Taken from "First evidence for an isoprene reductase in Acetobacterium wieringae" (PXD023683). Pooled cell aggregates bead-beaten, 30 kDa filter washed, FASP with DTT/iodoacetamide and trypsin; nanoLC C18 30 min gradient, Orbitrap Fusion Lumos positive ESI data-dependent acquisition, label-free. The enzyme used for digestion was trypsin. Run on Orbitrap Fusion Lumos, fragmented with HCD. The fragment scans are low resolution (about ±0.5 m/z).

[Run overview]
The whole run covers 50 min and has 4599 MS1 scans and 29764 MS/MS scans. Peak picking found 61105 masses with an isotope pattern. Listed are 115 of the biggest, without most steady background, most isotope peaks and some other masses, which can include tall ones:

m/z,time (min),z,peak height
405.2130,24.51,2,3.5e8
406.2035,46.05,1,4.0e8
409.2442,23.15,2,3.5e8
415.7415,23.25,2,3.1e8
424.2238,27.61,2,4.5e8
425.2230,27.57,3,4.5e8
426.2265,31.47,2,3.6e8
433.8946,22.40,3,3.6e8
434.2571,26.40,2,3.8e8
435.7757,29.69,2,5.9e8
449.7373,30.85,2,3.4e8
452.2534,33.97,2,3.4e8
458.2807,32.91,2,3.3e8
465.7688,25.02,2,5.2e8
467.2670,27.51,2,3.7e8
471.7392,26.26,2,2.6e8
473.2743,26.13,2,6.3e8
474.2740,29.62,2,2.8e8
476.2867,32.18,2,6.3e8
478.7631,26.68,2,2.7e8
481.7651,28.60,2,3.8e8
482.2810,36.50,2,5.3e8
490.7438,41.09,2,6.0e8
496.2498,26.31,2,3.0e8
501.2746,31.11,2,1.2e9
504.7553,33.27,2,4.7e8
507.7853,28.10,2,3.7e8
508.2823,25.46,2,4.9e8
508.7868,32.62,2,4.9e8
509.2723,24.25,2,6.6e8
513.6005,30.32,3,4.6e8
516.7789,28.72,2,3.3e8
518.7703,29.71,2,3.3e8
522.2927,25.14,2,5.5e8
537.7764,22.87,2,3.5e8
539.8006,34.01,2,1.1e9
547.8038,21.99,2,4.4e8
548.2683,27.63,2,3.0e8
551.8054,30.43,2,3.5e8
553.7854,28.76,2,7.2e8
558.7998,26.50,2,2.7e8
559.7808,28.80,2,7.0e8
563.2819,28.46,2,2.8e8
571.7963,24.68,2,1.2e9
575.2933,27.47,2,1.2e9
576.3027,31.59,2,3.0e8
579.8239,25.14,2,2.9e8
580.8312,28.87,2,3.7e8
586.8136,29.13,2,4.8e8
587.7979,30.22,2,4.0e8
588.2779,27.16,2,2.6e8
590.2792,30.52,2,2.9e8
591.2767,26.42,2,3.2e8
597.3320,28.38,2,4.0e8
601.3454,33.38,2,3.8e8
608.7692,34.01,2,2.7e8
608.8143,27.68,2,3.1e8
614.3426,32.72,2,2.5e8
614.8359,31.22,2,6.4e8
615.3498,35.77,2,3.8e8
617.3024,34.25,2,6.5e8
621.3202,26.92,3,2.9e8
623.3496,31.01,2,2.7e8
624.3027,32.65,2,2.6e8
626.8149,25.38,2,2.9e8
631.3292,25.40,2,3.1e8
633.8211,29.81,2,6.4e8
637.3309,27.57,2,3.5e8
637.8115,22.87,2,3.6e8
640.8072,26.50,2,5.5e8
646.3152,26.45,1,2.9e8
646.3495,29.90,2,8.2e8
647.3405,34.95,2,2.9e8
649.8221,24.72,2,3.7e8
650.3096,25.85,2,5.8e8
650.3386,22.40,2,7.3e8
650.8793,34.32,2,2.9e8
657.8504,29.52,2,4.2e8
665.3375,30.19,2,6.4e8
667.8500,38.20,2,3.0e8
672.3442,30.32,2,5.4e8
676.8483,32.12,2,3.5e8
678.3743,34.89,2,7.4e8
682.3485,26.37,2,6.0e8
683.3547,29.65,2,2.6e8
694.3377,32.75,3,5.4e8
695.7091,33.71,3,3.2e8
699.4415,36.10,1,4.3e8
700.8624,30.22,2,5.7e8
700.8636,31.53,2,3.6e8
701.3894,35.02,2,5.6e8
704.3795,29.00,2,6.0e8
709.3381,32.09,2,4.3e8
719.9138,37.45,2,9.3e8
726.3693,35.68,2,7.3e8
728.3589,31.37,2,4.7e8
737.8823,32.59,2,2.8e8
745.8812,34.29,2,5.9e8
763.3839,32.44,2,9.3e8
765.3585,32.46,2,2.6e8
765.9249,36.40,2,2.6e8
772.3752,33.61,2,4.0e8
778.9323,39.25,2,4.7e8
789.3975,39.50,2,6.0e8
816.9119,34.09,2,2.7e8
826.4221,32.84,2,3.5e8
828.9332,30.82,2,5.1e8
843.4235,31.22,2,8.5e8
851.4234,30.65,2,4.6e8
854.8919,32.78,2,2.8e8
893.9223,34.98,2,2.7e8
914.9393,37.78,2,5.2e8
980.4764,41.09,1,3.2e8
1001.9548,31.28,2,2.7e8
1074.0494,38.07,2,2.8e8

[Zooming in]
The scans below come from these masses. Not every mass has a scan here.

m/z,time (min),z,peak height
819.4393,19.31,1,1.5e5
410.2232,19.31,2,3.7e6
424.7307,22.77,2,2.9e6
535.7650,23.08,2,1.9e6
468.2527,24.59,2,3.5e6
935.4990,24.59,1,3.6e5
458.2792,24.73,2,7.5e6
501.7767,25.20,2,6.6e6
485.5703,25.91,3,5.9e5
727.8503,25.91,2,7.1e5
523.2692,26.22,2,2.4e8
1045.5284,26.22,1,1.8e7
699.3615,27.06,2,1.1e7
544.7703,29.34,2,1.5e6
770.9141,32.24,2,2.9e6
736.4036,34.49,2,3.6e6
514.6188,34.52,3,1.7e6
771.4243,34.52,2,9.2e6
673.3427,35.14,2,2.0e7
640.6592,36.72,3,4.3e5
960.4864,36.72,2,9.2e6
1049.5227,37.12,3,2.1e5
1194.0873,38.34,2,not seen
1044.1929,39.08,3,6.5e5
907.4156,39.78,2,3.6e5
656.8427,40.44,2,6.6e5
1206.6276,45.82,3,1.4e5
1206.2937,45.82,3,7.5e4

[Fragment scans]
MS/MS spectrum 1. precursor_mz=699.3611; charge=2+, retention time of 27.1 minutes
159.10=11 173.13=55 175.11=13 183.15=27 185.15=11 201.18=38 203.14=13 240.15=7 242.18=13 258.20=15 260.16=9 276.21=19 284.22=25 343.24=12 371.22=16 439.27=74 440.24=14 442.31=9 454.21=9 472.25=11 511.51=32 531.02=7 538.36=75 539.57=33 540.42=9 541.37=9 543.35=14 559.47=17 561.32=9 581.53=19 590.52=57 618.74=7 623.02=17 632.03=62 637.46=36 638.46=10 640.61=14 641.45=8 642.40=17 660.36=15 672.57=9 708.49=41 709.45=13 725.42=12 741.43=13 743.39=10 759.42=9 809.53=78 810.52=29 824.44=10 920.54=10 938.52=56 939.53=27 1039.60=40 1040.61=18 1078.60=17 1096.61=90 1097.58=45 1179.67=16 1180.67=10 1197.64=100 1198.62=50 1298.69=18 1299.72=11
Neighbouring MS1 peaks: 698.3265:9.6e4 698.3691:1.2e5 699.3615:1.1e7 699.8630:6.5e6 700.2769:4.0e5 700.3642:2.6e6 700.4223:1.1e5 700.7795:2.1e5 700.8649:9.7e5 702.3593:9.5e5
Identified fragments: 276.21 = y2, 439.27 = y3, 538.36 = y4, 637.46 = y5, 708.49 = y6, 809.53 = y7, 938.52 = y8, 1039.60 = y9, 1096.61 = y10, 1197.64 = y11, 1298.69 = y12, 201.18 = b2, 258.20 = y2-H2O, 920.54 = y8-H2O, 1078.60 = y10-H2O, 1179.67 = y11-H2O, 183.15 = b2-H2O, 284.22 = b3-H2O, 442.31 = b5-H2O, 743.39 = b8-H2O, 173.13 = a2, 561.32 = a6, 440.24 = y3+i, 638.46 = y5+i, 709.45 = y6+i, 810.52 = y7+i, 939.53 = y8+i, 1040.61 = y9+i, 1097.58 = y10+i, 1198.62 = y11+i, 1299.72 = y12+i
Putative IDs:
* VTTGTETAVVYEK	confident

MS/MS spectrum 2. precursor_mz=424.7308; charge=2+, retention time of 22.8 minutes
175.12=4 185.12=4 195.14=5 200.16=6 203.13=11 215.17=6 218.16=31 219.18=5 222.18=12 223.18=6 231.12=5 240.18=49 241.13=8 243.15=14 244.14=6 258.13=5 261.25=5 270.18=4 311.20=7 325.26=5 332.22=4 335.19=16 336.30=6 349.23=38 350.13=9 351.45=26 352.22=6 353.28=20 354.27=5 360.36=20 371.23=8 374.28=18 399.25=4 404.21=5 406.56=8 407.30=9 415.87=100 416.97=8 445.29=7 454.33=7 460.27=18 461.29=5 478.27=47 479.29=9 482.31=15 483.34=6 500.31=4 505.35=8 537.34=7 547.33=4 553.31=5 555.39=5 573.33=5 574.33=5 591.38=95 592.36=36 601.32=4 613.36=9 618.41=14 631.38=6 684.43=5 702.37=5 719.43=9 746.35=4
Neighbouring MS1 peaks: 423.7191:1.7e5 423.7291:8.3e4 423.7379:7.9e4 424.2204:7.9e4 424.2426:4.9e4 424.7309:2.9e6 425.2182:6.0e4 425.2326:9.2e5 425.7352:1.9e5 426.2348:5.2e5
Identified fragments: 218.16 = y2, 349.23 = y3, 478.27 = y4, 591.38 = y5, 719.43 = y6, 360.36 = y6^2, 258.13 = b2, 371.23 = b3, 500.31 = b4, 631.38 = b5, 200.16 = y2-H2O, 332.22 = y3-NH3, 460.27 = y4-H2O, 573.33 = y5-H2O, 353.28 = b3-H2O, 482.31 = b4-H2O, 613.36 = b5-H2O, 684.43 = b6-H2O, 415.87 = precursor-H2O^2, 350.13 = y3+i, 479.29 = y4+i, 592.36 = y5+i
Putative IDs:
* EKLEMAK	confident

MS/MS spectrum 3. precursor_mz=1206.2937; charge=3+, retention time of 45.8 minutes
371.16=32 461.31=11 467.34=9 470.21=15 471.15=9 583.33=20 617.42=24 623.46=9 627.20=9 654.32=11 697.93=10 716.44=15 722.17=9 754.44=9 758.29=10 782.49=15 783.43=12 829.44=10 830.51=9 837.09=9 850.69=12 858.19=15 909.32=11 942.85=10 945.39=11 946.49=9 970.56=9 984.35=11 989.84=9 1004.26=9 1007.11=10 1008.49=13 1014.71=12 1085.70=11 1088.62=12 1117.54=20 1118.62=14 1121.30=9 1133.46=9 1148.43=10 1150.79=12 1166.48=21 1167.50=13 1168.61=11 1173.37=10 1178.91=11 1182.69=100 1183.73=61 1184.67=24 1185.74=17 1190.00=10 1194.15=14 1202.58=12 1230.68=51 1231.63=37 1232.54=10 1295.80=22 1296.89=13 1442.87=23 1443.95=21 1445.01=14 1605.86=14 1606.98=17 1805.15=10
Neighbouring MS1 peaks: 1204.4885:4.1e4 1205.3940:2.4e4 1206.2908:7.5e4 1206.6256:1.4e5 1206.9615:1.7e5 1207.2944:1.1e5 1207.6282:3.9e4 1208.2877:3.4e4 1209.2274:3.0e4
Identified fragments: 461.31 = y5, 617.42 = y7, 716.44 = y8, 829.44 = y9, 1014.71 = y11, 1085.70 = y12, 1182.69 = y13, 1295.80 = y14, 1442.87 = y15, 722.17 = y15^2, 1605.86 = y16, 1805.15 = y18, 1194.15 = y24^2, 1117.54 = b10, 1230.68 = b11, 850.69 = b16^2, 942.85 = b18^2, 758.29 = b7-H2O, 1118.62 = b10+i, 1183.73 = y13+i, 1231.63 = b11+i, 1296.89 = y14+i, 1443.95 = y15+i, 1606.98 = y16+i
Putative IDs:
* M(+15.99)VDDNGKDLLLPGTDVIAQYFLPANALVGVADGAK	probable

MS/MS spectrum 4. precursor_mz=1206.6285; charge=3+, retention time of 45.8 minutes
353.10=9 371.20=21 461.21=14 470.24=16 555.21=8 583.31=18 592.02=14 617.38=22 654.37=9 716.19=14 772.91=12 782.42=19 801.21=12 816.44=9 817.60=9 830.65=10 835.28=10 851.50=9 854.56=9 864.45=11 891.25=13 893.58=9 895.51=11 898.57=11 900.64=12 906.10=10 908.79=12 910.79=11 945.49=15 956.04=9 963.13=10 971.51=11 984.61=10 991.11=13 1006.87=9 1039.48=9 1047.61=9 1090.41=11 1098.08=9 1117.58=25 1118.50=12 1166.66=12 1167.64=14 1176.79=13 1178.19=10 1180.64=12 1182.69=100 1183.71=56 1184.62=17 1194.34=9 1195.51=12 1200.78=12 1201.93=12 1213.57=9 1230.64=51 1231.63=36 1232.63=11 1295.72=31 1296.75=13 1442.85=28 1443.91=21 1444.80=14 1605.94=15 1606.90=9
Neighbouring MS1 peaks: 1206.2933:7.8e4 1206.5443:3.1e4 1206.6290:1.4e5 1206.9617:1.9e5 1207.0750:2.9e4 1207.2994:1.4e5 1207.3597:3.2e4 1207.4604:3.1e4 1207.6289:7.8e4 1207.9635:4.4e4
Identified fragments: 461.21 = y5, 617.38 = y7, 900.64 = y10, 1182.69 = y13, 592.02 = y13^2, 1295.72 = y14, 1442.85 = y15, 1605.94 = y16, 1194.34 = y24^2, 891.25 = b8, 1117.58 = b10, 1230.64 = b11, 801.21 = b15^2, 1006.87 = b19^2, 1213.57 = b11-NH3, 1118.50 = b10+i, 1183.71 = y13+i, 1231.63 = b11+i, 1296.75 = y14+i, 1443.91 = y15+i, 1606.90 = y16+i
Putative IDs:
* M(+15.99)VDDNGKDLLLPGTDVIAQYFLPANALVGVADGAK via the M+1 peak	probable

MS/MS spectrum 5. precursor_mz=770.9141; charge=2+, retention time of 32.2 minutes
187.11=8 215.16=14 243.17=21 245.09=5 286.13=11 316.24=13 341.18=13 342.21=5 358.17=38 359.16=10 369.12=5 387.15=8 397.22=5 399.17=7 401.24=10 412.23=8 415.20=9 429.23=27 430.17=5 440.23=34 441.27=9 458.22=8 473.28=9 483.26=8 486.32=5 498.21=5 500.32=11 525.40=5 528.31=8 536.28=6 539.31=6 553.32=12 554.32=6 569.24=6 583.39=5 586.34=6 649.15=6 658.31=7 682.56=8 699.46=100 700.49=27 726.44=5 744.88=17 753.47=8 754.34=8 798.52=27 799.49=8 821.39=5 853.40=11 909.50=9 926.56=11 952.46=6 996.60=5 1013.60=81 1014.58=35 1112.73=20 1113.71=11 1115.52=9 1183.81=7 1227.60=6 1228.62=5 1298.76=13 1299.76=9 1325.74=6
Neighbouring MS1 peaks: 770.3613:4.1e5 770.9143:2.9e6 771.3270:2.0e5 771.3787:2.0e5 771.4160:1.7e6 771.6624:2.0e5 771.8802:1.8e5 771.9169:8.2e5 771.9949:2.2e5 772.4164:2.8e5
Identified fragments: 473.28 = y4, 699.46 = y6, 798.52 = y7, 926.56 = y8, 1013.60 = y9, 1112.73 = y10, 1183.81 = y11, 1298.76 = y12, 243.17 = b2, 358.17 = b3, 429.23 = b4, 528.31 = b5, 909.50 = y8-NH3, 996.60 = y9-NH3, 583.39 = y11-H2O^2, 412.23 = b4-NH3, 726.44 = b7-NH3, 215.16 = a2, 401.24 = a4, 500.32 = a5, 341.18 = b3-NH3 or y3-H2O, 430.17 = b4+i, 700.49 = y6+i, 799.49 = y7+i, 1014.58 = y9+i, 1113.71 = y10+i, 1299.76 = y12+i
Putative IDs:
* LEDAVSQVPENVIK	confident

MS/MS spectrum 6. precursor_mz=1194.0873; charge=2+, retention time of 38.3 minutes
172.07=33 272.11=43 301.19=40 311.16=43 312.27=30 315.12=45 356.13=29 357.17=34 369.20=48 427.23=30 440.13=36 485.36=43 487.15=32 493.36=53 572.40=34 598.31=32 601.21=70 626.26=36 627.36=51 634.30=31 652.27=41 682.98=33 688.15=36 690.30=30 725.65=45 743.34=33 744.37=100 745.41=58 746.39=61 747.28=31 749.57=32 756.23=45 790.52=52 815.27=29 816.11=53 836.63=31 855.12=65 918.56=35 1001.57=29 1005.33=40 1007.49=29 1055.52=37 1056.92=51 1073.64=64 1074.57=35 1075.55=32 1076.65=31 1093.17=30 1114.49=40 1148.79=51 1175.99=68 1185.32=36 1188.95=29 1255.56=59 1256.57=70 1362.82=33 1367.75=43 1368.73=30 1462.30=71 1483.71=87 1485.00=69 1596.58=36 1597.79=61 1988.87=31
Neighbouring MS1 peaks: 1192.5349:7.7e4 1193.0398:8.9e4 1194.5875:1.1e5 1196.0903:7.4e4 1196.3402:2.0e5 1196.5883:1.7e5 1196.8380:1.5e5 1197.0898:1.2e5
Identified fragments: nothing assigned
Putative IDs: no peptide assigned

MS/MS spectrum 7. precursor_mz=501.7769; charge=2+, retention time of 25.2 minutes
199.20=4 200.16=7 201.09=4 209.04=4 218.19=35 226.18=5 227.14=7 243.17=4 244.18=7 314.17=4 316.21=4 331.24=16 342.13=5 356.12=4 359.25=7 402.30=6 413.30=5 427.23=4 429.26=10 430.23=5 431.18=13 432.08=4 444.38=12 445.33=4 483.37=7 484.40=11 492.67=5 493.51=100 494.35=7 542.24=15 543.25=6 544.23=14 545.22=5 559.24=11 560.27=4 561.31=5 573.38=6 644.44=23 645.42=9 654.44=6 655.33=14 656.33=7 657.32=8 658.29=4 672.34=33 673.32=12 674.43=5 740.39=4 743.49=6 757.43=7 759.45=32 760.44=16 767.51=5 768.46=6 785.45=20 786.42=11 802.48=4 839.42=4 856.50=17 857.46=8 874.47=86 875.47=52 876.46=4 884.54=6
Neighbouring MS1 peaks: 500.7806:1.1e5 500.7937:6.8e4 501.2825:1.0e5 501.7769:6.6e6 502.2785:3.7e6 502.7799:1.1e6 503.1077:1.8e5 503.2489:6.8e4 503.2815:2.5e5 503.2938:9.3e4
Identified fragments: 218.19 = y2, 444.38 = y4, 573.38 = y5, 644.44 = y6, 759.45 = y7, 874.47 = y8, 244.18 = b2, 359.25 = b3, 430.23 = b4, 559.24 = b5, 672.34 = b6, 785.45 = b7, 856.50 = b8, 200.16 = y2-H2O, 226.18 = b2-H2O, 227.14 = b2-NH3, 342.13 = b3-NH3, 413.30 = b4-NH3, 542.24 = b5-NH3, 654.44 = b6-H2O, 655.33 = b6-NH3, 767.51 = b7-H2O, 768.46 = b7-NH3, 839.42 = b8-NH3, 757.43 = a7, 331.24 = y3 or a3, 445.33 = y4+i, 543.25 = b5-NH3+i, 560.27 = b5+i, 645.42 = y6+i, 656.33 = b6-NH3+i, 673.32 = b6+i, 760.44 = y7+i, 786.42 = b7+i, 875.47 = y8+i
Putative IDs:
* KDDAELLAK	confident

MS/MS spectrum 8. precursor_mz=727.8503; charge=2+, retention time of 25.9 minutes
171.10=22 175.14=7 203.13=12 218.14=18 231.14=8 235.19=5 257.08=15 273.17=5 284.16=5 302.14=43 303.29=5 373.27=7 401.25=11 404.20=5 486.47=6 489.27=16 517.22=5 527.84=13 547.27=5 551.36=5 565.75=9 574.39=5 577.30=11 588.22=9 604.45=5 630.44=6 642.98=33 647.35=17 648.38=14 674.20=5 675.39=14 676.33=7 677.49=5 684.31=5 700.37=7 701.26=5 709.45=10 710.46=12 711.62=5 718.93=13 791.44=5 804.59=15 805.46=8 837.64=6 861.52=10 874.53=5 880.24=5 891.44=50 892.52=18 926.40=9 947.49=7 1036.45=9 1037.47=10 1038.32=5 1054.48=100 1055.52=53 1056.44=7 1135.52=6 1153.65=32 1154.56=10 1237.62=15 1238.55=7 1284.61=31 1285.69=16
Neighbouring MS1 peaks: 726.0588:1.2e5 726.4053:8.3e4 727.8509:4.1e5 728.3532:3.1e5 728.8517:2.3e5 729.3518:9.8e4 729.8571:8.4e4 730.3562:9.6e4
Identified fragments: 218.14 = y2, 489.27 = y4, 604.45 = y5, 675.39 = y6, 804.59 = y7, 891.44 = y8, 1054.48 = y9, 527.84 = y9^2, 1153.65 = y10, 577.30 = y10^2, 1284.61 = y11, 642.98 = y11^2, 171.10 = b2, 302.14 = b3, 401.25 = b4, 1237.62 = b11, 874.53 = y8-NH3, 1036.45 = y9-H2O, 1037.47 = y9-NH3, 1135.52 = y10-H2O, 284.16 = b3-H2O, 547.27 = b5-NH3, 373.27 = a4, 718.93 = precursor-H2O^2, 676.33 = y6+i, 805.46 = y7+i, 892.52 = y8+i, 1038.32 = y9-NH3+i, 1055.52 = y9+i, 1154.56 = y10+i, 1238.55 = b11+i, 1285.69 = y11+i
Putative IDs:
* AVMVYSEADRDAK	confident

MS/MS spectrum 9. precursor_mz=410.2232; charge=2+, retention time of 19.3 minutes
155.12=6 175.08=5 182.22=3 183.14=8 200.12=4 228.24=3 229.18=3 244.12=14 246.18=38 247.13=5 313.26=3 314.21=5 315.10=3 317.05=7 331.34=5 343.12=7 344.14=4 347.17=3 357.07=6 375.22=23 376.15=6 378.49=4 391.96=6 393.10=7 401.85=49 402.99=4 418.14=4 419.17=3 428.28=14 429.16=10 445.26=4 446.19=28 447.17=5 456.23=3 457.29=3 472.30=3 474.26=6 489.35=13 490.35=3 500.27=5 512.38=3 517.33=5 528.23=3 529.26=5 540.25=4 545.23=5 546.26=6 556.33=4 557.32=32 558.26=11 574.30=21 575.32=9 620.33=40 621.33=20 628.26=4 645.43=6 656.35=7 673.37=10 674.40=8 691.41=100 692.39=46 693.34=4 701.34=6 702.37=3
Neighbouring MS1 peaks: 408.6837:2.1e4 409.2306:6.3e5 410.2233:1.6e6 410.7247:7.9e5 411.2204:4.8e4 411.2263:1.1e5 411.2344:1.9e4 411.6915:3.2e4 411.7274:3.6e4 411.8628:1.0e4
Identified fragments: 246.18 = y2, 375.22 = y3, 489.35 = y4, 620.33 = y5, 691.41 = y6, 200.12 = b2, 445.26 = b4, 574.30 = b5, 673.37 = b6, 228.24 = y2-H2O, 472.30 = y4-NH3, 182.22 = b2-H2O, 183.14 = b2-NH3, 313.26 = b3-H2O, 314.21 = b3-NH3, 428.28 = b4-NH3, 556.33 = b5-H2O, 557.32 = b5-NH3, 656.35 = b6-NH3, 376.15 = y3+i, 490.35 = y4+i, 558.26 = b5-NH3+i, 575.32 = b5+i, 621.33 = y5+i, 692.39 = y6+i
Putative IDs:
* KAMNEVK	confident

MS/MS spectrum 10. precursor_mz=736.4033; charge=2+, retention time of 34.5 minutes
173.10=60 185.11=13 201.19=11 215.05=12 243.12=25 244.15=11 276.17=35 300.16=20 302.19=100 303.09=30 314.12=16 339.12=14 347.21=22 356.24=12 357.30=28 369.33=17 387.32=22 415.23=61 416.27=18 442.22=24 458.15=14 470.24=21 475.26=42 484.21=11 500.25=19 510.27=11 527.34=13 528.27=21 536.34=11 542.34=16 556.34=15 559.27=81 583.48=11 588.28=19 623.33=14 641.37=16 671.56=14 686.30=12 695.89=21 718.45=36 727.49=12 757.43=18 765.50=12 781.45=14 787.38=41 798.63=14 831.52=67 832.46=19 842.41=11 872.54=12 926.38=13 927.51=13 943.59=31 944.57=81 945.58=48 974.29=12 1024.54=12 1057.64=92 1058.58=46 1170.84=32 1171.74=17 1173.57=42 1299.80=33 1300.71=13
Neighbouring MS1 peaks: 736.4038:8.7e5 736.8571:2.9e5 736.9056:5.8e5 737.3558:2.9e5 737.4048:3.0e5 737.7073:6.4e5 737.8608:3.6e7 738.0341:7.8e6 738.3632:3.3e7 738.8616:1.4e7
Identified fragments: 276.17 = y2, 347.21 = y3, 475.26 = y4, 588.28 = y5, 831.52 = y7, 944.57 = y8, 1057.64 = y9, 1170.84 = y10, 1299.80 = y11, 173.10 = b2, 302.19 = b3, 415.23 = b4, 528.27 = b5, 641.37 = b6, 927.51 = y8-NH3, 510.27 = b5-H2O, 623.33 = b6-H2O, 387.32 = a4, 500.25 = a5, 832.46 = y7+i, 945.58 = y8+i, 1058.58 = y9+i, 1171.74 = y10+i, 1300.71 = y11+i
Putative IDs:
* TAEIIINEIQAEK	confident

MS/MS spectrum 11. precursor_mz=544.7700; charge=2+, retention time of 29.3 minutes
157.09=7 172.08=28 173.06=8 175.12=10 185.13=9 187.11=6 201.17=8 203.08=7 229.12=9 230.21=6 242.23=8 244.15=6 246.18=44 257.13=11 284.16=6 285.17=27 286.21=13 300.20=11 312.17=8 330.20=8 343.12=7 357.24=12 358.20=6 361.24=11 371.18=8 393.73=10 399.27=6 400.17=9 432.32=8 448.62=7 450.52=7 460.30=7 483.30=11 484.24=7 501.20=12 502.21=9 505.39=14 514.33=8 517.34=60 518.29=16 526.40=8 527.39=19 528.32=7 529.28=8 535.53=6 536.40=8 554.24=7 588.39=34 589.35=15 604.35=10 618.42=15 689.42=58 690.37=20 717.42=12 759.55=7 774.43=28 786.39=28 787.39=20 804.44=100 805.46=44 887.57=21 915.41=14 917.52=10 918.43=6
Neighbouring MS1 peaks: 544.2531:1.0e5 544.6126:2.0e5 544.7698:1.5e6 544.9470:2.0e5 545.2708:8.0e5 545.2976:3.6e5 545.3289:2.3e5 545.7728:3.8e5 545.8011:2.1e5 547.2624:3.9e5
Identified fragments: 175.12 = y1, 246.18 = y2, 361.24 = y3, 460.30 = y4, 517.34 = y5, 588.39 = y6, 689.42 = y7, 804.44 = y8, 917.52 = y9, 172.08 = b2, 285.17 = b3, 400.17 = b4, 501.20 = b5, 157.09 = y1-H2O, 229.12 = y2-NH3, 343.12 = y3-H2O, 786.39 = y8-H2O, 483.30 = b5-H2O, 554.24 = b6-H2O, 257.13 = a3, 518.29 = y5+i, 589.35 = y6+i, 690.37 = y7+i, 805.46 = y8+i, 918.43 = y9+i
Putative IDs:
* (+43.01)-GALDTAGVDAR	probable

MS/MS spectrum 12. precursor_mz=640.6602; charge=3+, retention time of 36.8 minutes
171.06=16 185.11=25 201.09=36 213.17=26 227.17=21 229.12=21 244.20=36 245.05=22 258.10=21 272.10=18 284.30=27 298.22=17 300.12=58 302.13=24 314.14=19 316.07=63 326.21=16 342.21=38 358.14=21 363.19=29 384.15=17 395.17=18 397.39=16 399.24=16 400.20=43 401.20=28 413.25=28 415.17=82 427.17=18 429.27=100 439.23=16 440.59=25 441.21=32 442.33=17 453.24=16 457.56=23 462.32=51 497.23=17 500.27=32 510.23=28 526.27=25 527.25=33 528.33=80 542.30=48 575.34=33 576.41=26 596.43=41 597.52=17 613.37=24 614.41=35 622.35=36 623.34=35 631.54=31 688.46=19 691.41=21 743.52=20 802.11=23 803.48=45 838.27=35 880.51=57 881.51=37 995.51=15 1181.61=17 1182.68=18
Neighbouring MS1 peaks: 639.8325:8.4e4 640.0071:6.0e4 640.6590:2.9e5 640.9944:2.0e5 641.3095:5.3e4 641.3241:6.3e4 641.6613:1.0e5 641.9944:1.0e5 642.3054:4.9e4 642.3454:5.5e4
Identified fragments: 363.19 = y3, 462.32 = y4, 575.34 = y5, 688.46 = y6, 803.48 = y7, 427.17 = b4, 526.27 = b5, 399.24 = a4
Putative IDs:
* LNQAVAEGNGYDLLVMGR	probable

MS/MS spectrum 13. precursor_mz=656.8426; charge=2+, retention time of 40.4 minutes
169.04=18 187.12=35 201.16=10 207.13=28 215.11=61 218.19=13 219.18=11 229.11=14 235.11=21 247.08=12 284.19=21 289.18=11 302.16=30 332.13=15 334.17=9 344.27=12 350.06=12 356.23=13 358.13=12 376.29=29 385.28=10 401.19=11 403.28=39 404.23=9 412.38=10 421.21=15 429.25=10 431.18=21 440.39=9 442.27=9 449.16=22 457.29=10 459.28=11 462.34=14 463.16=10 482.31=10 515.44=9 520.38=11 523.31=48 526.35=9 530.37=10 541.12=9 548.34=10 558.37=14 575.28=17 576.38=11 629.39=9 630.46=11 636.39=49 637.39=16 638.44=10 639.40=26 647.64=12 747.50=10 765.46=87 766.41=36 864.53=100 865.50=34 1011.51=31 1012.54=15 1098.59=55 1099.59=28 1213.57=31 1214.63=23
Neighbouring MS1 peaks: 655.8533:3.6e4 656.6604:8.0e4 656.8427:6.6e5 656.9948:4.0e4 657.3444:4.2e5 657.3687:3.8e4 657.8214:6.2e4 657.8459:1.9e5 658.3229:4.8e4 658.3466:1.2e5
Identified fragments: 218.19 = y2, 289.18 = y3, 376.29 = y4, 523.31 = y5, 636.39 = y6, 765.46 = y7, 864.53 = y8, 1011.51 = y9, 1098.59 = y10, 1213.57 = y11, 215.11 = b2, 302.16 = b3, 449.16 = b4, 548.34 = b5, 201.16 = y2-NH3, 284.19 = b3-H2O, 431.18 = b4-H2O, 530.37 = b5-H2O, 187.12 = a2, 421.21 = a4, 520.38 = a5, 637.39 = y6+i, 766.41 = y7+i, 865.50 = y8+i, 1012.54 = y9+i, 1099.59 = y10+i, 1214.63 = y11+i
Putative IDs:
* VN(+0.98)SFVELFSAAK	confident

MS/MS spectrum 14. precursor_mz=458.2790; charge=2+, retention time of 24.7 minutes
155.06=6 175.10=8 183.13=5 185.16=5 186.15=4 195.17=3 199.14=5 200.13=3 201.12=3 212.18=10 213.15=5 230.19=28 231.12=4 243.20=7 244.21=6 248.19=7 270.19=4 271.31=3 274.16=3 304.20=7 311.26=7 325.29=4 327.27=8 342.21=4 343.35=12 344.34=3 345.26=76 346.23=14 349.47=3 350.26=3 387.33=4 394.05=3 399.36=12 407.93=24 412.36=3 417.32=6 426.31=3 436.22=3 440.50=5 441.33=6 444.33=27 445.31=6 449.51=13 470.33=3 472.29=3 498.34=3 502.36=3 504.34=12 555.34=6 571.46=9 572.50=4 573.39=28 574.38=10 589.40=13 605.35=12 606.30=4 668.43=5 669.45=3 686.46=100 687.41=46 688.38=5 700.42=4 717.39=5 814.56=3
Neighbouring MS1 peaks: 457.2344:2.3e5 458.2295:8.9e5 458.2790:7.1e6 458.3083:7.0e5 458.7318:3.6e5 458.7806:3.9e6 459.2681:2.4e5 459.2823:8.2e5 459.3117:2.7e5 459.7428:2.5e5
Identified fragments: 248.19 = y2, 345.26 = y3, 444.33 = y4, 573.39 = y5, 686.46 = y6, 814.56 = y7, 407.93 = y7^2, 230.19 = b2, 343.35 = b3, 472.29 = b4, 571.46 = b5, 327.27 = y3-H2O, 426.31 = y4-H2O, 555.34 = y5-H2O, 212.18 = b2-H2O, 325.29 = b3-H2O, 449.51 = precursor-H2O^2, 445.31 = y4+i, 572.50 = b5+i, 574.38 = y5+i, 687.41 = y6+i
Putative IDs:
* TKIEVPTK	confident

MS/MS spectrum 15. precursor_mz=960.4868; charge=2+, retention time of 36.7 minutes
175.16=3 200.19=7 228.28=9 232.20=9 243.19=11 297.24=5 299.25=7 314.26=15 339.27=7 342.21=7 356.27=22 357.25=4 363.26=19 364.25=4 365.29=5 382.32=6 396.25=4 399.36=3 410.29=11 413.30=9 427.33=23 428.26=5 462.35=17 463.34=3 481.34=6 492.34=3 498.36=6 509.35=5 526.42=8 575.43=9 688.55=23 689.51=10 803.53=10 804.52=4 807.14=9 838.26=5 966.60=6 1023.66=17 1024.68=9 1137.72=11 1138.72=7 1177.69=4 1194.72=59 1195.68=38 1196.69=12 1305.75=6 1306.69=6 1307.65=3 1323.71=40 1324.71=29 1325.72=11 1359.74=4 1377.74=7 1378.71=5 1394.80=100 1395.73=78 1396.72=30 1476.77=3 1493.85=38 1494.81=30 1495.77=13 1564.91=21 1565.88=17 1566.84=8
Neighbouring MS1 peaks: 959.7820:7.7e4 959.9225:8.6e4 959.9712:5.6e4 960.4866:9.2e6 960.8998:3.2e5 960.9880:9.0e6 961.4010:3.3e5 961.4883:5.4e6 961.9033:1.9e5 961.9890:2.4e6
Same neutral mass as scan 12, at another charge and at about the same time. The peaks in common include that scan's b4, b5, y3, y4, y5, y6 and y7.
Identified fragments: 175.16 = y1, 232.20 = y2, 363.26 = y3, 462.35 = y4, 575.43 = y5, 688.55 = y6, 803.53 = y7, 966.60 = y8, 1023.66 = y9, 1137.72 = y10, 1194.72 = y11, 1323.71 = y12, 1394.80 = y13, 1493.85 = y14, 1564.91 = y15, 228.28 = b2, 356.27 = b3, 427.33 = b4, 526.42 = b5, 1177.69 = y11-NH3, 1305.75 = y12-H2O, 1377.74 = y13-NH3, 1476.77 = y14-NH3, 339.27 = b3-NH3, 410.29 = b4-NH3, 509.35 = b5-NH3, 200.19 = a2, 399.36 = a4, 498.36 = a5, 357.25 = b3+i, 364.25 = y3+i, 428.26 = b4+i, 463.34 = y4+i, 689.51 = y6+i, 804.52 = y7+i, 1024.68 = y9+i, 1138.72 = y10+i, 1195.68 = y11+i, 1324.71 = y12+i, 1378.71 = y13-NH3+i, 1395.73 = y13+i, 1494.81 = y14+i, 1565.88 = y15+i
Putative IDs:
* LNQAVAEGNGYDLLVMGR	confident

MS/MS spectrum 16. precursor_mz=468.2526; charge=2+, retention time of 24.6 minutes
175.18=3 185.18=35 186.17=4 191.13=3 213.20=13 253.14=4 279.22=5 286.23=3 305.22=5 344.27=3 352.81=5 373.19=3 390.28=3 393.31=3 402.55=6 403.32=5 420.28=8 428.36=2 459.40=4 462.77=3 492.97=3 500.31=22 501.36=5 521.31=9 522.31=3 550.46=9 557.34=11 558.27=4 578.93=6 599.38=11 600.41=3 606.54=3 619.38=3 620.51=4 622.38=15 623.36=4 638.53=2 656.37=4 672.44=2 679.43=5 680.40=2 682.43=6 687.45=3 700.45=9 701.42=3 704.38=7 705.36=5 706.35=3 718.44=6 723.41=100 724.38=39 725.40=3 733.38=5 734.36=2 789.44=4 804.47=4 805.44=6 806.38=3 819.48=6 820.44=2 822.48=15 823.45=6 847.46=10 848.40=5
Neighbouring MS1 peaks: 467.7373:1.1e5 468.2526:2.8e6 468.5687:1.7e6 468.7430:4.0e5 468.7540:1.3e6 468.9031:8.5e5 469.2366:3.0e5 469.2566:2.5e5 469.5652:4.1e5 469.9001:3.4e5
Identified fragments: 175.18 = y1, 390.28 = y3, 521.31 = y4, 622.38 = y5, 723.41 = y6, 822.48 = y7, 213.20 = b2, 373.19 = y3-NH3, 804.47 = y7-H2O, 805.44 = y7-NH3, 185.18 = a2, 286.23 = a3, 522.31 = y4+i, 623.36 = y5+i, 724.38 = y6+i, 806.38 = y7-NH3+i, 823.45 = y7+i
Putative IDs:
* IVTTMNTR	confident

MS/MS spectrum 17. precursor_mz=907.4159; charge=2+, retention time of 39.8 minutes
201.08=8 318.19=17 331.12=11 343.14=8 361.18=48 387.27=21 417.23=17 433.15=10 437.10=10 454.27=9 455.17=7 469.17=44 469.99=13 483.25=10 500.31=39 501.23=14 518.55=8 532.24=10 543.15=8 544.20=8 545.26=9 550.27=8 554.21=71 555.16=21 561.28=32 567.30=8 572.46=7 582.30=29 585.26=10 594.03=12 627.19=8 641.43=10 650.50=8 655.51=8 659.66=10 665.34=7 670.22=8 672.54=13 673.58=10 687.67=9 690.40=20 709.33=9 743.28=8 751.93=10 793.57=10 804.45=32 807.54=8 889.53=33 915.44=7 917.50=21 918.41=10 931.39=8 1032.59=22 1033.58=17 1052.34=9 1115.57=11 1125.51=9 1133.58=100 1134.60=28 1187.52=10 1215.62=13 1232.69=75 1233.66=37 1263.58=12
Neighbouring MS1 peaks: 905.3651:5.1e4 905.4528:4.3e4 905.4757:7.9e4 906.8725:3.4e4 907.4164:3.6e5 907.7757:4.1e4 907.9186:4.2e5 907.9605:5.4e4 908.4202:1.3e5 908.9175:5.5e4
Identified fragments: nothing assigned
Putative IDs: unknown

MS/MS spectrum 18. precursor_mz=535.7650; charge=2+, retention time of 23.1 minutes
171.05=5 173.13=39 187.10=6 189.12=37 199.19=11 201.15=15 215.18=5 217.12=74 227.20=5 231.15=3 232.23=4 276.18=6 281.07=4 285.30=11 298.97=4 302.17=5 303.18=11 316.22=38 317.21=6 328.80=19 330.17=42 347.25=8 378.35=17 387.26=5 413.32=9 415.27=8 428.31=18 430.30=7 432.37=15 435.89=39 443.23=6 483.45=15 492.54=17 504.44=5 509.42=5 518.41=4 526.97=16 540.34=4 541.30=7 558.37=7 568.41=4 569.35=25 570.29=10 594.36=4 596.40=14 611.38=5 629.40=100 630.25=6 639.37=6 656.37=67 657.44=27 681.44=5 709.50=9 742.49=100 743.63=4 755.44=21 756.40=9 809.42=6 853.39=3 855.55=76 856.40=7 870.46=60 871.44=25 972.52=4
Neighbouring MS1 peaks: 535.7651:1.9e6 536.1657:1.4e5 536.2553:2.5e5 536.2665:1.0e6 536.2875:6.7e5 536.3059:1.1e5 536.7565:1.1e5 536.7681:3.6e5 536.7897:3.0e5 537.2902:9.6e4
Identified fragments: 232.23 = y2, 303.18 = y3, 432.37 = y4, 569.35 = y5, 656.37 = y6, 328.80 = y6^2, 755.44 = y7, 378.35 = y7^2, 870.46 = y8, 435.89 = y8^2, 492.54 = y9^2, 201.15 = b2, 316.22 = b3, 415.27 = b4, 215.18 = y2-NH3, 853.39 = y8-NH3, 483.45 = y9-H2O^2, 173.13 = a2, 387.26 = a4, 611.38 = a6, 285.30 = y5^2 or y3-H2O, 526.97 = precursor-H2O^2, 570.29 = y5+i, 657.44 = y6+i, 756.40 = y7+i, 871.44 = y8+i
Putative IDs:
* SLDVSHEAGR	confident

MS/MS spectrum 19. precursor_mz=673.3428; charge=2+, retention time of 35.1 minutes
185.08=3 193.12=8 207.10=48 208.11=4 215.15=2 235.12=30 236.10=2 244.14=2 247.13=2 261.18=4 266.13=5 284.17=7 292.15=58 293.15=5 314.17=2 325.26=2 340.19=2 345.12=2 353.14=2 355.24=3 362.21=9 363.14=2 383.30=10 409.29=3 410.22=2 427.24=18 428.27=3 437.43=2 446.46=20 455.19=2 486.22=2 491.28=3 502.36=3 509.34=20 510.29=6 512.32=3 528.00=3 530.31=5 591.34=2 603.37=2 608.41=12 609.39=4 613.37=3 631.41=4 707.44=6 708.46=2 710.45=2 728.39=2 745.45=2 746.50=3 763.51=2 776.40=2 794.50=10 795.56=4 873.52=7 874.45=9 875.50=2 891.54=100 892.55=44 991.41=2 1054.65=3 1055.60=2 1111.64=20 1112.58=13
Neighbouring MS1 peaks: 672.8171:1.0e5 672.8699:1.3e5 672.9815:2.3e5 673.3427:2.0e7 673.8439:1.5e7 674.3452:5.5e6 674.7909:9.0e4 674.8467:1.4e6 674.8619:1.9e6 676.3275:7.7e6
Identified fragments: 261.18 = y2, 362.21 = y3, 509.34 = y4, 608.41 = y5, 707.44 = y6, 794.50 = y7, 891.54 = y8, 446.46 = y8^2, 1054.65 = y9, 528.00 = y9^2, 1111.64 = y10, 235.12 = b2, 292.15 = b3, 455.19 = b4, 491.28 = y4-H2O, 873.52 = y8-H2O, 874.45 = y8-NH3, 207.10 = a2, 427.24 = a4, 363.14 = y3+i, 510.29 = y4+i, 609.39 = y5+i, 708.46 = y6+i, 795.56 = y7+i, 875.50 = y8-NH3+i, 892.55 = y8+i, 1055.60 = y9+i, 1112.58 = y10+i
Putative IDs:
* SFGYPSVVFTNK	confident

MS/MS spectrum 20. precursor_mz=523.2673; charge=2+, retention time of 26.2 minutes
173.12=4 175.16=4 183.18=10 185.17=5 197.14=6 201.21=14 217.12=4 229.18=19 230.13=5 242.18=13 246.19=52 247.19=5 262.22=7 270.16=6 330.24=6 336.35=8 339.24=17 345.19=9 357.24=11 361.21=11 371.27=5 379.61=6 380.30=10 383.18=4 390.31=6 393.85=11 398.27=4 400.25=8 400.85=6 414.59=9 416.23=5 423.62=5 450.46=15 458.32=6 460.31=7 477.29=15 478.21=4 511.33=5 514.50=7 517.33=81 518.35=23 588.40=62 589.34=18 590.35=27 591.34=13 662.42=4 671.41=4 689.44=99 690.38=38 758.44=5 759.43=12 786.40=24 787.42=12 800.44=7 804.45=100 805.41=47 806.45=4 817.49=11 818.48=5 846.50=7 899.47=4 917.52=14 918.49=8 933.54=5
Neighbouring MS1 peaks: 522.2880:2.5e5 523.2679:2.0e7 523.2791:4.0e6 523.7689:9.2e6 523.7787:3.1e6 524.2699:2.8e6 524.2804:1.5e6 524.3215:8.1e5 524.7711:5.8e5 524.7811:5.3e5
Compared with scan 11, this peptide measures about 43.01 Da lighter. Shared peaks include scan 11's y2, y3, y4, y5, y6, y7, y8 and y9. Shifted by that mass: that scan's b3 to 242.18, b4 to 357.24, b5 to 458.32.
Identified fragments: 175.16 = y1, 246.19 = y2, 361.21 = y3, 460.31 = y4, 517.33 = y5, 588.40 = y6, 689.44 = y7, 345.19 = y7^2, 804.45 = y8, 917.52 = y9, 242.18 = b3, 357.24 = b4, 458.32 = b5, 800.44 = b9, 229.18 = y2-NH3, 671.41 = y7-H2O, 336.35 = y7-H2O^2, 786.40 = y8-H2O, 393.85 = y8-H2O^2, 899.47 = y9-H2O, 450.46 = y9-H2O^2, 339.24 = b4-H2O, 511.33 = b6-H2O, 514.50 = precursor-H2O^2, 518.35 = y5+i, 589.34 = y6+i, 690.38 = y7+i, 805.41 = y8+i, 918.49 = y9+i
Putative IDs:
* GALDTAGVDAR	confident

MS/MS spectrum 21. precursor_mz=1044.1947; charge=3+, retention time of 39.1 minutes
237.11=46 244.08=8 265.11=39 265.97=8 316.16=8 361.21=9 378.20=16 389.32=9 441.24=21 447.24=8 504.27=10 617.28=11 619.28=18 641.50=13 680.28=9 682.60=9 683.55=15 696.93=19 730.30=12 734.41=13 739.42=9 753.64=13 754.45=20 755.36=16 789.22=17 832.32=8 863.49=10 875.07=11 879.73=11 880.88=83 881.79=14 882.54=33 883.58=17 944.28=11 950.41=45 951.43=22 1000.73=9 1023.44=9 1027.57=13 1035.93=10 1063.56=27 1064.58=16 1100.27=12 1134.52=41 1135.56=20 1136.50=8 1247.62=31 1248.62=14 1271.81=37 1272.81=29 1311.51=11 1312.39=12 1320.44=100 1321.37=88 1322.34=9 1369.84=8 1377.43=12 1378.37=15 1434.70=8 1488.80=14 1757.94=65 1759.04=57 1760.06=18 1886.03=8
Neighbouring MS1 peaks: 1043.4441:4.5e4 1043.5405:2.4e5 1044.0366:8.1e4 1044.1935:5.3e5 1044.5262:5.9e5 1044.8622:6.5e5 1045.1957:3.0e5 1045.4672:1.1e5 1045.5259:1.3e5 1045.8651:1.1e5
Identified fragments: 389.32 = y3, 504.27 = y4, 619.28 = y5, 734.41 = y6, 863.49 = y7, 950.41 = y8, 1063.56 = y9, 1134.52 = y10, 1247.62 = y11, 1488.80 = y13, 1757.94 = y16, 879.73 = y16^2, 1886.03 = y17, 1100.27 = y20^2, 1271.81 = y23^2, 1320.44 = y24^2, 880.88 = y24^3, 1377.43 = y25^2, 265.11 = b2, 378.20 = b3, 361.21 = b3-NH3, 237.11 = a2, 951.43 = y8+i, 1064.58 = y9+i, 1135.56 = y10+i, 1248.62 = y11+i, 1759.04 = y16+i
Putative IDs:
* TYLNPPMDTVLKPGDQIIAISEDDDTIR	confident

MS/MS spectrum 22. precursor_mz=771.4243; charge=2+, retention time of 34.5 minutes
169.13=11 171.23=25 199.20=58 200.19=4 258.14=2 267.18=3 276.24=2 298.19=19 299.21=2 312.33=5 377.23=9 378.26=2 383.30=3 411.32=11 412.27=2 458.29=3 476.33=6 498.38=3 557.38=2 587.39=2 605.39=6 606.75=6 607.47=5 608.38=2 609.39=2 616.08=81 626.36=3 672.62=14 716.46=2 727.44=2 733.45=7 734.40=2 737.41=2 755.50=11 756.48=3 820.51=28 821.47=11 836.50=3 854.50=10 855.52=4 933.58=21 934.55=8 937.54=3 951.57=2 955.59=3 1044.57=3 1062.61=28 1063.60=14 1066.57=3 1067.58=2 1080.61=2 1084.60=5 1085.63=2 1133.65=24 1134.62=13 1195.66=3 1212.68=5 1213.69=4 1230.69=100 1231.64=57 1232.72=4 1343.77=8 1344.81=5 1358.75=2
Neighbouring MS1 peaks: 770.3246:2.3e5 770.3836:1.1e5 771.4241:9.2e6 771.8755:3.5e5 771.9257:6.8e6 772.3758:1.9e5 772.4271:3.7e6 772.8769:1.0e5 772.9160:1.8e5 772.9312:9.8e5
Identified fragments: 276.24 = y2, 377.23 = y3, 476.33 = y4, 605.39 = y5, 733.45 = y6, 820.51 = y7, 933.58 = y8, 1062.61 = y9, 1133.65 = y10, 1230.69 = y11, 616.08 = y11^2, 1343.77 = y12, 672.62 = y12^2, 199.20 = b2, 312.33 = b3, 609.39 = b6, 937.54 = b9, 1066.57 = b10, 258.14 = y2-H2O, 587.39 = y5-H2O, 716.46 = y6-NH3, 1044.57 = y9-H2O, 1212.68 = y11-H2O, 171.23 = a2, 378.26 = y3+i, 734.40 = y6+i, 821.47 = y7+i, 934.55 = y8+i, 1063.60 = y9+i, 1067.58 = b10+i, 1134.62 = y10+i, 1231.64 = y11+i, 1344.81 = y12+i
Putative IDs:
* VVIPAELSQEVTEK	confident

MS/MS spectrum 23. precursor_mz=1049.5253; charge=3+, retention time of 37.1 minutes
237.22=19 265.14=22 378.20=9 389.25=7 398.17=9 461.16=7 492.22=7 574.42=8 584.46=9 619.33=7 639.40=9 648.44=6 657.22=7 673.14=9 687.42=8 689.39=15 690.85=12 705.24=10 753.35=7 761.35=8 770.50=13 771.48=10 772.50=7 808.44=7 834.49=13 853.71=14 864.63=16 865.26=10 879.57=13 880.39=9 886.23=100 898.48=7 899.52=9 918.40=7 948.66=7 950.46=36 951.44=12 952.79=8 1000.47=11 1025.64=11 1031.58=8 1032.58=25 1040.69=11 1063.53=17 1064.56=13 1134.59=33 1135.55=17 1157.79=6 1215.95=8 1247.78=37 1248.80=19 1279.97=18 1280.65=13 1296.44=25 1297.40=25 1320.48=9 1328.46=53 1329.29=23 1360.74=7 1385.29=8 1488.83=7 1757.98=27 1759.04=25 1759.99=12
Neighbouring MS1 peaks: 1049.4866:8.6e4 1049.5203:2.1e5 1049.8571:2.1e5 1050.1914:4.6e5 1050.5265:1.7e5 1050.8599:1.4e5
Relative to scan 21, the neutral mass is about 15.99 Da heavier. Recurring here: that scan's y5, y8, y9, y10, y11, y13, y16 and y16^2. Shifted by that mass, divided by the ion's charge: that scan's y23^2 to 1279.97, y24^2 to 1328.46, y24^3 to 886.23, y25^2 to 1385.29.
Identified fragments: 389.25 = y3, 619.33 = y5, 950.46 = y8, 1063.53 = y9, 1134.59 = y10, 1247.78 = y11, 1360.74 = y12, 1488.83 = y13, 1757.98 = y16, 879.57 = y16^2, 1000.47 = y18^2, 1157.79 = y21^2, 1279.97 = y23^2, 853.71 = y23^3, 1328.46 = y24^2, 886.23 = y24^3, 1385.29 = y25^2, 265.14 = b2, 378.20 = b3, 492.22 = b4, 948.66 = b8, 1040.69 = y19-H2O^2, 1031.58 = b9-H2O, 1032.58 = b9-NH3, 237.22 = a2, 951.44 = y8+i, 1064.56 = y9+i, 1135.55 = y10+i, 1248.80 = y11+i, 1759.04 = y16+i
Putative IDs:
* TYLNPPM(+15.99)DTVLKPGDQIIAISEDDDTIR	confident

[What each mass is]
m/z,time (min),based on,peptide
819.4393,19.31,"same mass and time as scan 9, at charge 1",KAMNEVK
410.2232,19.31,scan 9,KAMNEVK
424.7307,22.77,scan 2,EKLEMAK
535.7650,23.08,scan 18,SLDVSHEAGR
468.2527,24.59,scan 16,IVTTMNTR
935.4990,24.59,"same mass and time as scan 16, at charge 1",IVTTMNTR
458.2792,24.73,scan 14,TKIEVPTK
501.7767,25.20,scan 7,KDDAELLAK
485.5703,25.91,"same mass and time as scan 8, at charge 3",AVMVYSEADRDAK
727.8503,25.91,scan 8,AVMVYSEADRDAK
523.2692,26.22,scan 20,GALDTAGVDAR
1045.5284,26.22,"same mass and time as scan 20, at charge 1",GALDTAGVDAR
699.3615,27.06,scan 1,VTTGTETAVVYEK
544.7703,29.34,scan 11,(+43.01)-GALDTAGVDAR
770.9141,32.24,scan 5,LEDAVSQVPENVIK
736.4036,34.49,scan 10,TAEIIINEIQAEK
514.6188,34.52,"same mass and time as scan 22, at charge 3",VVIPAELSQEVTEK
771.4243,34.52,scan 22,VVIPAELSQEVTEK
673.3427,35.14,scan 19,SFGYPSVVFTNK
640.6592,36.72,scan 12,LNQAVAEGNGYDLLVMGR
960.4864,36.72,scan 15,LNQAVAEGNGYDLLVMGR
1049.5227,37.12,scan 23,TYLNPPM(+15.99)DTVLKPGDQIIAISEDDDTIR
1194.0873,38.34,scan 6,no label
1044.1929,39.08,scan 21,TYLNPPMDTVLKPGDQIIAISEDDDTIR
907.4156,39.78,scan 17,no label
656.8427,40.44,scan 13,VN(+0.98)SFVELFSAAK
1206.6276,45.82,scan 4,M(+15.99)VDDNGKDLLLPGTDVIAQYFLPANALVGVADGAK via the M+1 peak
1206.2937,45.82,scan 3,M(+15.99)VDDNGKDLLLPGTDVIAQYFLPANALVGVADGAK